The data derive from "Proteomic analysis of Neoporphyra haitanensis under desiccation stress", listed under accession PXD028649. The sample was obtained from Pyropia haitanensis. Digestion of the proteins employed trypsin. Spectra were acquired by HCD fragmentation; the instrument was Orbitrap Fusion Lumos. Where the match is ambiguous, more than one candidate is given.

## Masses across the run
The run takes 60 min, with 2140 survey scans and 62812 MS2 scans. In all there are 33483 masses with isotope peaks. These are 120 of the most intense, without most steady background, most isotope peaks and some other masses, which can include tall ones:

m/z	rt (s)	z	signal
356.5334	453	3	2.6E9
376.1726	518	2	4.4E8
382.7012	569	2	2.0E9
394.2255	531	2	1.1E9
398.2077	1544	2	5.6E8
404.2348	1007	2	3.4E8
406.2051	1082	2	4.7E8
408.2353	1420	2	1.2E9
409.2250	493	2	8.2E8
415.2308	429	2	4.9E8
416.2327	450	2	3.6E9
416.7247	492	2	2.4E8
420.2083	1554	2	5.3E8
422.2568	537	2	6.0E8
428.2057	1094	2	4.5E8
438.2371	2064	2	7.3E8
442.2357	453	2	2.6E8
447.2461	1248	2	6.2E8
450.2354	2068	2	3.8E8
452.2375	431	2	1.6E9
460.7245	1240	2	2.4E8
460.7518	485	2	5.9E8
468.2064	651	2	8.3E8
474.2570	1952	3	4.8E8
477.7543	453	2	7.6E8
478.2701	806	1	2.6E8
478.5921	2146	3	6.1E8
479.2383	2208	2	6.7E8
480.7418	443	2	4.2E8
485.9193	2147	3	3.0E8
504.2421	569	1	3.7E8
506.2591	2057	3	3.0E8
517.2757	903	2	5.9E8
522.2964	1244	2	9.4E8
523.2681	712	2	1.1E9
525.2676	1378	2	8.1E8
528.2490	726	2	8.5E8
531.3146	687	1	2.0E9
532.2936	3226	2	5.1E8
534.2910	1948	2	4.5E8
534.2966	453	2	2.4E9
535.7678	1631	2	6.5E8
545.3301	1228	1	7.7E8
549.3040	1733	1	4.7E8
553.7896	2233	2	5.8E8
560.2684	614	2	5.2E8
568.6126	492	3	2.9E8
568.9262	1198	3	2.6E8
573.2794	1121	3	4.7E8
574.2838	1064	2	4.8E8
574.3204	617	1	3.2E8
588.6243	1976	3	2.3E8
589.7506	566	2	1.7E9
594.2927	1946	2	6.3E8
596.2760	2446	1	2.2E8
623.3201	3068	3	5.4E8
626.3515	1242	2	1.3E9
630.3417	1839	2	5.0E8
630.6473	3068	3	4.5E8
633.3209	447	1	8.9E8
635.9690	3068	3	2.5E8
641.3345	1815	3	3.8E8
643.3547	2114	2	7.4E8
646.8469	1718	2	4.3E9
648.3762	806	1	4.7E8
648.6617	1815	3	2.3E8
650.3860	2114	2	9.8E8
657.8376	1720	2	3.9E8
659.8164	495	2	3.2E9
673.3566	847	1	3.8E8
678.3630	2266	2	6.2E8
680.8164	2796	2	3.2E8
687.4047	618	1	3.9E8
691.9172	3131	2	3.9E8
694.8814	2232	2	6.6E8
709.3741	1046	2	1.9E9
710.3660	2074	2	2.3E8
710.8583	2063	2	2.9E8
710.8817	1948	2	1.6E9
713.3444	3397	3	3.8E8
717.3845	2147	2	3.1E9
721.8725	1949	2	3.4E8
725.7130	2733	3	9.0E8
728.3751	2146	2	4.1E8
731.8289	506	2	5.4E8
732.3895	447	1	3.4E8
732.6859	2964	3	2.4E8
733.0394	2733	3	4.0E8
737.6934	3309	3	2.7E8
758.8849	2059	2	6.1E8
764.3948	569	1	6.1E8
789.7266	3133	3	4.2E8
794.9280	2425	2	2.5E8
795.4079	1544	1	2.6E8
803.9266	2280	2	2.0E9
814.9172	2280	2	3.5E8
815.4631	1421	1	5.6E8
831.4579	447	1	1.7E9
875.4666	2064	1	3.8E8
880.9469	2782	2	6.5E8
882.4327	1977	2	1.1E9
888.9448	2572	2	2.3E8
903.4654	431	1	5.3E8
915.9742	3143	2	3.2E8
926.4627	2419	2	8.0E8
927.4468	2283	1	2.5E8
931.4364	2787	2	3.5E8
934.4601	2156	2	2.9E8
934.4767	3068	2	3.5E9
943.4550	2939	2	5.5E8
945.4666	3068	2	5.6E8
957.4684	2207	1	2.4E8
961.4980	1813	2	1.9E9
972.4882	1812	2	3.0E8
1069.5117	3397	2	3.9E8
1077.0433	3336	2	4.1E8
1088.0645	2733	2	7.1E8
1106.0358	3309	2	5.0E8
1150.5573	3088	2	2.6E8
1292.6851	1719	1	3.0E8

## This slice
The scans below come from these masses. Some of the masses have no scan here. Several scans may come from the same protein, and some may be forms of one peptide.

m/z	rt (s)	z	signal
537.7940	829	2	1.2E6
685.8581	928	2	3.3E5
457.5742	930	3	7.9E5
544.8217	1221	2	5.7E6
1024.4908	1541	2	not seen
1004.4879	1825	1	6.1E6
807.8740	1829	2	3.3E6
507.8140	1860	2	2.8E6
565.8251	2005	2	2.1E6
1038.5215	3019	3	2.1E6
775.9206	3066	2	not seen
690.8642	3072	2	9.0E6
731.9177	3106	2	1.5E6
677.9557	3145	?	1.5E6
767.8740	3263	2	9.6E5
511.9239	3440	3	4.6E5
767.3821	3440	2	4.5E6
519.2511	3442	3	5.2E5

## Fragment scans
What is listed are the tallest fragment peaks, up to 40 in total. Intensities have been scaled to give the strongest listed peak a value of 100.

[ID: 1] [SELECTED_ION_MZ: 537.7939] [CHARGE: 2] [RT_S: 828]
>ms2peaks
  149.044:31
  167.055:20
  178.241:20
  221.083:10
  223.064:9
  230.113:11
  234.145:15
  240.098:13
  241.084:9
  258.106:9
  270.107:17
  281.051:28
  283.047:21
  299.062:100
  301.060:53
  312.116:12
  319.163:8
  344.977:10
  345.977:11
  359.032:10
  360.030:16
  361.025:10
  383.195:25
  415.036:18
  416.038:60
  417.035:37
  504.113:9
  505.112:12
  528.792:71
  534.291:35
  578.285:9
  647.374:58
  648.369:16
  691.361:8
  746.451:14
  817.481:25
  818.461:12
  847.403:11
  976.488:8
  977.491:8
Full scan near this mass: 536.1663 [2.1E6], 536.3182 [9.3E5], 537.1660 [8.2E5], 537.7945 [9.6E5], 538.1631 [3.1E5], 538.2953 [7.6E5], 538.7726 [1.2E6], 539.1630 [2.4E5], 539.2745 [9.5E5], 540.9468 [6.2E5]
Best match: QEAVLSAAASK [99%]
Marked peaks: a2 at 230.11, y2 at 234.15, b2-H2O at 240.10, b2-NH3 at 241.08, b2 at 258.11, b3-NH3 at 312.12, parent-H2O²⁺ at 528.79, y6 at 534.29, y7 at 647.37, y8 at 746.45, y9 at 817.48

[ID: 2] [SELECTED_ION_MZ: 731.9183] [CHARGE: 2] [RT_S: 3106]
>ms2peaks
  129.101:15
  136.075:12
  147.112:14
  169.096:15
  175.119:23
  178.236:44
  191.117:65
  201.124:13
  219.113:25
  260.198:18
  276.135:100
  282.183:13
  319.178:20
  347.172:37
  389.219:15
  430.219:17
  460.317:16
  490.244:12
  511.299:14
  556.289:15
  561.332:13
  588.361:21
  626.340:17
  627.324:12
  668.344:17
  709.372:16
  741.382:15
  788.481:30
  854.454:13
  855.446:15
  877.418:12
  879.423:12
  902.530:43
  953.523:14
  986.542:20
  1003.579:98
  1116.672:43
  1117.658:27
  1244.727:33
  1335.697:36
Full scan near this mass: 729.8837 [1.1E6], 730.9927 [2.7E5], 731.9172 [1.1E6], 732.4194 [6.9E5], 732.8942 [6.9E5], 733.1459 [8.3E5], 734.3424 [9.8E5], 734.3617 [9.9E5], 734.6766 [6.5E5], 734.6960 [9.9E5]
Best match: AFGALTNSIQTVLK [99%]
Marked peaks: y1 at 147.11, a2 at 191.12, int. SI at 201.12, b2 at 219.11, y2 at 260.20, b3 at 276.14, a4 at 319.18, b4 at 347.17, int. FGAL at 389.22, y4 at 460.32, y7 at 788.48, y8 at 902.53, y9-NH3 at 986.54, y9 at 1003.58, y10 at 1116.67, y12 at 1244.73

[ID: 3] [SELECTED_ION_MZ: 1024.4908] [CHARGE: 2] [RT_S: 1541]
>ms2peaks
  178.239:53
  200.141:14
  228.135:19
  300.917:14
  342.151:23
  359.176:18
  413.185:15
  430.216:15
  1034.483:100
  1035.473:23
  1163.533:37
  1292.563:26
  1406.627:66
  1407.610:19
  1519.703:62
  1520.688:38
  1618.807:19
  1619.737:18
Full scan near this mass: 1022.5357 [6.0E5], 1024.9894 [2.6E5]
Best match: QVMAVLNQ[Deamidated]EPSSSSQSQAR [75%] or QVMAVLN[Deamidated]QEPSSSSQSQAR [15%]
The doubt is over which residue is modified.
Marked peaks, assuming the first: a2 at 200.14, b2 at 228.14, b3-NH3 at 342.15, b3 at 359.18, b4-NH3 at 413.19, b4 at 430.22, y10 at 1034.48, y11 at 1163.53, y12 at 1292.56, y13 at 1406.63, y14 at 1519.70

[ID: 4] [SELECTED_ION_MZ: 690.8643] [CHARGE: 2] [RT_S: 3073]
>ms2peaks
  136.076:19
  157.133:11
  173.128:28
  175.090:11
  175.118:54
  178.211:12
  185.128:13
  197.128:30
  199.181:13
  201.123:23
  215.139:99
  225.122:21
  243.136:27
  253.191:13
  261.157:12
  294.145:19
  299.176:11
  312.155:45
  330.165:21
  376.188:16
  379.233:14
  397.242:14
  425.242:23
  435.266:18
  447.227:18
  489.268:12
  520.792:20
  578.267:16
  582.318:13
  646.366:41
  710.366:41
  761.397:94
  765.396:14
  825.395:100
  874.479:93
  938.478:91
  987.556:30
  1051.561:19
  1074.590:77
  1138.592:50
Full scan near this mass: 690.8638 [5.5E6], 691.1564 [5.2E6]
Best match: ELSLLDQM[Oxidation]FIR [99%]
Marked peaks: int. LS-CO at 173.13, y1 at 175.12, int. LS at 201.12, a2 at 215.14, b2-H2O at 225.12, b2 at 243.14, b3-H2O at 312.16, b3 at 330.17, b4-H2O at 425.24, y3 at 435.27, y5-CH4SO at 646.37, y5 at 710.37, y6-CH4SO at 761.40, y6 at 825.40, y7-CH4SO at 874.48, y7 at 938.48, y8-CH4SO at 987.56, y8 at 1051.56, y9-CH4SO at 1074.59, y9 at 1138.59

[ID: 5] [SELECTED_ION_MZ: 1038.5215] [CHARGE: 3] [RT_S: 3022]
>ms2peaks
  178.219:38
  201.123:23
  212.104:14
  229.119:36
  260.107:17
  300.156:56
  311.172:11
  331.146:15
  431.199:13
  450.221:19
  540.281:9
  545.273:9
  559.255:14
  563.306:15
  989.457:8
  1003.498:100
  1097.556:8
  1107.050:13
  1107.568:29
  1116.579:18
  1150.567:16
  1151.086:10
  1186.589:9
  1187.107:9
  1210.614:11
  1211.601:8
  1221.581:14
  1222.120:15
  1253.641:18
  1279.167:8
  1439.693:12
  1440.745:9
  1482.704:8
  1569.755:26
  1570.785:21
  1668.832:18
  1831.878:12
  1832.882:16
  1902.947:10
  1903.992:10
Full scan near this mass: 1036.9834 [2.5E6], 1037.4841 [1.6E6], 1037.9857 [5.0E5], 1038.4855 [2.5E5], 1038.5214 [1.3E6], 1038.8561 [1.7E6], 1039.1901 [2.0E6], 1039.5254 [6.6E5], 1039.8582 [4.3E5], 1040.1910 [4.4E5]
Best match: DIAMQIAASPNVAYVSTQHIPDEVISSEK [99%]
Marked peaks: a2 at 201.12, int. PN at 212.10, b2 at 229.12, int. MQ at 260.11, b3 at 300.16, int. PNV at 311.17, int. AMQ at 331.15, b4 at 431.20, y4 at 450.22, int. PNVAY at 545.27, b5 at 559.26, y5 at 563.31, y9 at 1003.50, y20²⁺ at 1107.05, y10 at 1116.58, y21²⁺ at 1150.57, b12 at 1211.60, y11 at 1253.64, y14 at 1569.76, y15 at 1668.83, y17 at 1902.95

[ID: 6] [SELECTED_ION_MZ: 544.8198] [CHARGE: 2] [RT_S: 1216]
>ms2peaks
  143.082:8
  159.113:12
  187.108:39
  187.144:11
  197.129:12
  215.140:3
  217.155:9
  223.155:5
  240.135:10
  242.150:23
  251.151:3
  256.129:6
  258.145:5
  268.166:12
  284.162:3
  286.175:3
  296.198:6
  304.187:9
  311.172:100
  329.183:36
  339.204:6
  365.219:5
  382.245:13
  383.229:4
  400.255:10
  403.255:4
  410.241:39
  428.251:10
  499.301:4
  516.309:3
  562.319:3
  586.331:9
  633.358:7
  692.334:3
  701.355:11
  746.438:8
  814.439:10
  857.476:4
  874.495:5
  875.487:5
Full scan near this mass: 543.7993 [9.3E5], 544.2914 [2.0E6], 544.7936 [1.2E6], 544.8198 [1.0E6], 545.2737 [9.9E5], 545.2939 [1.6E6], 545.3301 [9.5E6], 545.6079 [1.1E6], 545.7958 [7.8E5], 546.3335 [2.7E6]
Best match: TLQISAQTVK [90%]
Marked peaks: a2 at 187.14, b2-H2O at 197.13, b2 at 215.14, y6 at 633.36, y7 at 746.44, y8-NH3 at 857.48, y8 at 874.50

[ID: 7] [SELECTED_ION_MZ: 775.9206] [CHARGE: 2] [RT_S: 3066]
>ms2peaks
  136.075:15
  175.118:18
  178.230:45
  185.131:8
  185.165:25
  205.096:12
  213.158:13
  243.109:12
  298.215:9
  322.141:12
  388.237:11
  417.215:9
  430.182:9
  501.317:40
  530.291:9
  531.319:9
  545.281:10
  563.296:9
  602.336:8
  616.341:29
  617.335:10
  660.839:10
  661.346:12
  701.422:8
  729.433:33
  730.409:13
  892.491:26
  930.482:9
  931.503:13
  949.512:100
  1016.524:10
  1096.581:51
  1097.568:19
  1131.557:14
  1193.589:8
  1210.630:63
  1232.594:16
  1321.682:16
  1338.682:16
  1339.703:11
Best match: VLQNFGYLDLNVR [99%]
Marked peaks: imm Y at 136.08, y1 at 175.12, a2 at 185.17, int. FG at 205.10, b2 at 213.16, int. QN at 243.11, y3 at 388.24, y4 at 501.32, b5 at 602.34, y5 at 616.34, y11-H2O²⁺ at 660.84, y11-H2O²⁺ M+1 at 661.35, y6 at 729.43, y7 at 892.49, y8-H2O at 931.50, y8 at 949.51, y9 at 1096.58, y10-NH3 at 1193.59, y10 at 1210.63, y11 at 1338.68

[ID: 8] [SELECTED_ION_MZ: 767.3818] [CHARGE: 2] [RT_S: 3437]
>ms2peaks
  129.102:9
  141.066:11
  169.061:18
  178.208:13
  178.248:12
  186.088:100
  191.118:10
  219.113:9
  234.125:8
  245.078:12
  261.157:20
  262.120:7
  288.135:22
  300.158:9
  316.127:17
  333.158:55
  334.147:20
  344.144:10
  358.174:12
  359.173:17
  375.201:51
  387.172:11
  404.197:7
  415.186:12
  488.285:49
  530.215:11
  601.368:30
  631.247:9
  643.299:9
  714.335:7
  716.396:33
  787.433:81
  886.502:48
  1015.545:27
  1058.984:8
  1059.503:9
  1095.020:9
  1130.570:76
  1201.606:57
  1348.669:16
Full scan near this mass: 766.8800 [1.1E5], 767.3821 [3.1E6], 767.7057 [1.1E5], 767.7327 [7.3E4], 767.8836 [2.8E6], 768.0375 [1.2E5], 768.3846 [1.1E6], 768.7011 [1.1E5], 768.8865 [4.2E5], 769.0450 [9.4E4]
Best match: ANFADEVADILNNK [99%]
Marked peaks: y1-H2O at 129.10, b2-NH3 at 169.06, b2 at 186.09, int. FA-CO at 191.12, int. FA at 219.11, int. NF-CO at 234.13, int. DE at 245.08, y2 at 261.16, int. NF at 262.12, int. EVA at 300.16, b3-NH3 at 316.13, b3 at 333.16, int. DEV at 344.14, y3-NH3 at 358.17, y3 at 375.20, b4-NH3 at 387.17, b4 at 404.20, int. ADEV at 415.19, y4 at 488.29, y5 at 601.37, y6 at 716.40, y7 at 787.43, y8 at 886.50, y9 at 1015.55, y10 at 1130.57, y11 at 1201.61, y12 at 1348.67

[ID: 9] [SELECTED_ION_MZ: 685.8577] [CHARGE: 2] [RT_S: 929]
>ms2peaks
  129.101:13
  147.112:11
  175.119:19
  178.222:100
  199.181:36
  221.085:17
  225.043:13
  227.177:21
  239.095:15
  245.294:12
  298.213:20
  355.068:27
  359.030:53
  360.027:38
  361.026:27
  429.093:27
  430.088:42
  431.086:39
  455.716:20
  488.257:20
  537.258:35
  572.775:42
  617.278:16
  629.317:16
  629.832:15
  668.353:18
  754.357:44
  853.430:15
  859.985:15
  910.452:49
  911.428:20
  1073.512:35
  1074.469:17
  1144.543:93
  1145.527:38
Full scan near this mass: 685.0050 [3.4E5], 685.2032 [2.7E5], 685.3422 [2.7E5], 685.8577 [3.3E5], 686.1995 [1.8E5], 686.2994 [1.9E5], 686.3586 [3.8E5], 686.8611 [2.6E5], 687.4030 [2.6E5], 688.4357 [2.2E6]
Best match: IIAYGVHESPER [99%]
Marked peaks: y1 at 175.12, a2 at 199.18, b2 at 227.18, b3 at 298.21, y8²⁺ at 455.72, y9²⁺ at 537.26, y10²⁺ at 572.78, y5 at 617.28, y11²⁺ at 629.32, y6 at 754.36, y7 at 853.43, y8 at 910.45, y9 at 1073.51, y10 at 1144.54

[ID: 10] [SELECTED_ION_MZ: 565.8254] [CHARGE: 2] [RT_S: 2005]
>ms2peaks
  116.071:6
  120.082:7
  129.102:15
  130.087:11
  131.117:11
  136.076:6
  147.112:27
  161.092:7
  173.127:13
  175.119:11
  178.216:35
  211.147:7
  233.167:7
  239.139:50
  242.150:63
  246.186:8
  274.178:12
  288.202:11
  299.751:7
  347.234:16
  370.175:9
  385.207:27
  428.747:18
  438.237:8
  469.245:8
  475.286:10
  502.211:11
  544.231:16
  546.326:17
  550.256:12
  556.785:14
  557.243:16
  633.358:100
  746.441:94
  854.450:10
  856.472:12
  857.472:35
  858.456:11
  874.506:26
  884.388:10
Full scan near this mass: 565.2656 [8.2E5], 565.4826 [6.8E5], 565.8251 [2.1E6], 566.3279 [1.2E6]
Relative to scan 6, this peptide measures about 42.01 Da heavier. Recurring here: that scan's y6, y7 and y8.
Best match: [Acetyl]-TLQISAQTVK [99%]
Marked peaks: a1 at 116.07, y1-H2O at 129.10, y1-NH3 at 130.09, y1 at 147.11, b2-H2O at 239.14, int. LQ at 242.15, y2 at 246.19, y3 at 347.23, b3 at 385.21, y8-H2O²⁺ at 428.75, y4 at 475.29, y5 at 546.33, y6 at 633.36, y7 at 746.44, y8-H2O at 856.47, y8-NH3 at 857.47, y8 at 874.51

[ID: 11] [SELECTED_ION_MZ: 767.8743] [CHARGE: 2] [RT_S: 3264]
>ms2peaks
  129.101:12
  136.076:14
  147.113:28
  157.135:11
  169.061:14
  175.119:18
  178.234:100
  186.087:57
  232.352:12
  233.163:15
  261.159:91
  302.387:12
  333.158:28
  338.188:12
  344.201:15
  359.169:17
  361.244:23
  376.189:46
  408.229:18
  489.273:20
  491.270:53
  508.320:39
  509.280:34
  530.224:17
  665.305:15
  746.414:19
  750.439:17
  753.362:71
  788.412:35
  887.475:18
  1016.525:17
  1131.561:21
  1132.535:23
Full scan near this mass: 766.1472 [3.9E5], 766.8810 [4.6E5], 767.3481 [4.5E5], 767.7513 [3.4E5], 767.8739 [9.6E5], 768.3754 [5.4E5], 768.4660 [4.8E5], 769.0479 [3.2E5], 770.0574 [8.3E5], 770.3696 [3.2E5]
Compared with scan 8, the neutral mass is about 0.98 Da heavier. The peaks in common include that scan's b2, b3 and y2. Moved by the same mass: that scan's y3 to 376.19, y4 to 489.27, y7 to 788.41, y8 to 887.48, y9 to 1016.53.
Best match: ANFADEVADILN[Deamidated]NK [90%] or ANFADEVADILNN[Deamidated]K [10%]
The doubt is over which residue is modified.
Marked peaks, assuming the first: y1-H2O at 129.10, y1 at 147.11, b2-NH3 at 169.06, b2 at 186.09, y2 at 261.16, b3 at 333.16, y3 at 376.19, y4 at 489.27, y7 at 788.41, y8 at 887.48, y9 at 1016.53, y10 at 1131.56

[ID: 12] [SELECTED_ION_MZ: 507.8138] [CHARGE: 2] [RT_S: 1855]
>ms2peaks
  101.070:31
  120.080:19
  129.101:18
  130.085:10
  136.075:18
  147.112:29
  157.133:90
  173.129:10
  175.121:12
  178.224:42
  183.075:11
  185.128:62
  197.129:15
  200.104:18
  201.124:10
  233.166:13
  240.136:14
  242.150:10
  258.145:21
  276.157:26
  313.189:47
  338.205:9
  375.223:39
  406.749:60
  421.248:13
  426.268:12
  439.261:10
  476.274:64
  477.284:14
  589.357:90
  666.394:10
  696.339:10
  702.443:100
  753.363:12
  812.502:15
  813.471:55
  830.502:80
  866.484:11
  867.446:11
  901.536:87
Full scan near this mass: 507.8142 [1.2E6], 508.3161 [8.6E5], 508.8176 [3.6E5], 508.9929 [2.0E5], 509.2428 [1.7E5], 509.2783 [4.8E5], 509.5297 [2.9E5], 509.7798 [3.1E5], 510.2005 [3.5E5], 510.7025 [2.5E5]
Best match: LAQLLTVEK [99%]
Marked peaks: imm Q at 101.07, y1-H2O at 129.10, y1-NH3 at 130.09, y1 at 147.11, a2 at 157.13, int. TV-CO at 173.13, b2 at 185.13, int. AQ at 200.10, int. TV at 201.12, int. QL at 242.15, y2-H2O at 258.15, y2 at 276.16, b3 at 313.19, y3 at 375.22, y7-H2O²⁺ at 406.75, b4 at 426.27, y4 at 476.27, y5 at 589.36, y6 at 702.44, y7-NH3 at 813.47, y7 at 830.50, y8 at 901.54

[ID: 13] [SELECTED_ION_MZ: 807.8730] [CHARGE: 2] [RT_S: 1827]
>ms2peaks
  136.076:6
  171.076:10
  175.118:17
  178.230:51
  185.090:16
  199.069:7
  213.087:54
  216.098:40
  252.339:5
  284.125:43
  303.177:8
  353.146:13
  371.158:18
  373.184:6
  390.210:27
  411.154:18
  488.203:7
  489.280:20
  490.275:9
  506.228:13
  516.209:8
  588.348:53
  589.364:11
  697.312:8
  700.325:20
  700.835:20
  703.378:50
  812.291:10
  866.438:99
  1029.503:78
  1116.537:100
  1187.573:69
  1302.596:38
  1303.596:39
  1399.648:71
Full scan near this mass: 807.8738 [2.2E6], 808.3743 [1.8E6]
Best match: TNPDASYYDVVSGAR [99%]
Marked peaks: imm Y at 136.08, y1 at 175.12, int. PD-CO at 185.09, b2-NH3 at 199.07, int. PD at 213.09, b2 at 216.10, int. PDA at 284.13, y3 at 303.18, int. PDAS at 371.16, y4-NH3 at 373.18, y4 at 390.21, b4-NH3 at 411.15, y5 at 489.28, y6 at 588.35, y13²⁺ at 700.33, y7 at 703.38, y8 at 866.44, y9 at 1029.50, y10 at 1116.54, y11 at 1187.57, y12 at 1302.60, y12 M+1 at 1303.60, y13 at 1399.65

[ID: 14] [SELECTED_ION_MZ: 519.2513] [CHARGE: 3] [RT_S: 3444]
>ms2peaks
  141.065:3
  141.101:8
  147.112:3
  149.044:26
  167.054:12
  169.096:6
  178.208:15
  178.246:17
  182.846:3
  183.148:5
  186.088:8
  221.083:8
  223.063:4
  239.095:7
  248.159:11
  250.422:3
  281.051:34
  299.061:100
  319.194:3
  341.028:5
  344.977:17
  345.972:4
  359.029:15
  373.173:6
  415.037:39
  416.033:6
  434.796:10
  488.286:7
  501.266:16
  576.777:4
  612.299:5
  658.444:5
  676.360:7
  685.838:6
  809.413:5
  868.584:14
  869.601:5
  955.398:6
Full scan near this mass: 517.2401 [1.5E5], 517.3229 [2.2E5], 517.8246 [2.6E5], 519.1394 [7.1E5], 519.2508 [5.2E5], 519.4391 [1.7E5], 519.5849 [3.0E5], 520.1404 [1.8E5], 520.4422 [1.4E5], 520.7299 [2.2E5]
Best match: ANFADEVADILNNK plus a sodium ion in place of a proton (+21.982 Da), site not determined [40%] or something else [60%]
Marked peaks: y1 at 147.11, b2 at 186.09, y4 at 488.29, y10²⁺ at 576.78, y11²⁺ at 612.30, y12²⁺ at 685.84, y7 at 809.41

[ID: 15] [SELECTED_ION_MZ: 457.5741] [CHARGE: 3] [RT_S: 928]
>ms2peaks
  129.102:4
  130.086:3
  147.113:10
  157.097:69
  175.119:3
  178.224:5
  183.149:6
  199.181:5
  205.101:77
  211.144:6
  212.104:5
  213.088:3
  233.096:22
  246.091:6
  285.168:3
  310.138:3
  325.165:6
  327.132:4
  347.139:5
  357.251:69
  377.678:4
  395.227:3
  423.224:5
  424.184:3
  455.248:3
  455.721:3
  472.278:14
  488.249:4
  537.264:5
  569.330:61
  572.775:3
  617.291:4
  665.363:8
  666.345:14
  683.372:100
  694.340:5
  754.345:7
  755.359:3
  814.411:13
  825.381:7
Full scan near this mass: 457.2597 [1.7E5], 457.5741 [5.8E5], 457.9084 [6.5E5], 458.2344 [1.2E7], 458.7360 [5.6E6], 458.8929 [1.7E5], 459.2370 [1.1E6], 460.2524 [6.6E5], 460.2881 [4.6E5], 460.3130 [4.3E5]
The same neutral mass as scan 9, at another charge and at about the same time. Shared peaks include that scan's y1, y5, y6, y8²⁺, y9²⁺ and y10²⁺.
Best match: IIAYGVHESPER [90%]
Marked peaks: y1 at 175.12, a2 at 199.18, y6²⁺ at 377.68, y8²⁺ at 455.72, y4 at 488.25, y9²⁺ at 537.26, y10²⁺ at 572.78, y5 at 617.29, y6 at 754.35

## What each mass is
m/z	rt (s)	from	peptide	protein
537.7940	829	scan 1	QEAVLSAAASK	Uncharacterized protein (A0ACC3CIH6)
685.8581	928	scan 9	IIAYGVHESPER	Uncharacterized protein (A0ACC3CIH6)
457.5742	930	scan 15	IIAYGVHESPER	Uncharacterized protein (A0ACC3CIH6)
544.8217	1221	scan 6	TLQISAQTVK	tsf
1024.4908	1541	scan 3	QVMAVLNQ[Deamidated]EPSSSSQSQAR (site uncertain)	Uncharacterized protein (A0ACC3BU13)
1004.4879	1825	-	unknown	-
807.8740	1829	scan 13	TNPDASYYDVVSGAR	Caspase-like protein (A0A0Y0ITA6)
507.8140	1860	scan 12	LAQLLTVEK	rpl29
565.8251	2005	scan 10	[Acetyl]-TLQISAQTVK	tsf
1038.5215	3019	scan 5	DIAMQIAASPNVAYVSTQHIPDEVISSEK	tsf
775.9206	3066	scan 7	VLQNFGYLDLNVR	Uncharacterized protein (A0ACC3BU13)
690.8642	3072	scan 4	ELSLLDQM[Oxidation]FIR	tsf
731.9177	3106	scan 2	AFGALTNSIQTVLK	Caspase-like protein (A0A0Y0ITA6)
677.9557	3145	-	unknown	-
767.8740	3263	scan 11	ANFADEVADILN[Deamidated]NK (site uncertain)	tsf
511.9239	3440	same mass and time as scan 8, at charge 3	ANFADEVADILNNK	tsf
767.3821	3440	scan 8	ANFADEVADILNNK	tsf
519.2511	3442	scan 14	ANFADEVADILNNK plus a sodium ion in place of a proton (+21.982 Da), site not determined (only a guess)	tsf, if the peptide is right

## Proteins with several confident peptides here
- Scans 1, 9 and 15: 2 peptides of Uncharacterized protein (I4F81_012281, A0ACC3CIH6, Pyropia yezoensis). These scans cover residues 23-34 and 37-47 of its 413 residues.
- Scans 2 and 13: 2 peptides of Caspase-like protein (A0A0Y0ITA6, Pyropia haitanensis). These scans cover residues 388-416 of its 443 residues.
- Scans 3 and 7: 2 peptides of Uncharacterized protein (I4F81_003829, A0ACC3BU13, Pyropia yezoensis). These scans cover residues 152-170 and 233-245 of its 431 residues.
- Scans 4, 5, 6, 8, 10 and 11: 4 peptides of Multifunctional fusion protein (tsf, M9PRZ8, Pyropia haitanensis). These scans cover residues 2-11, 98-126, 157-167 and 207-220 of its 220 residues. Scan 14 may belong here too.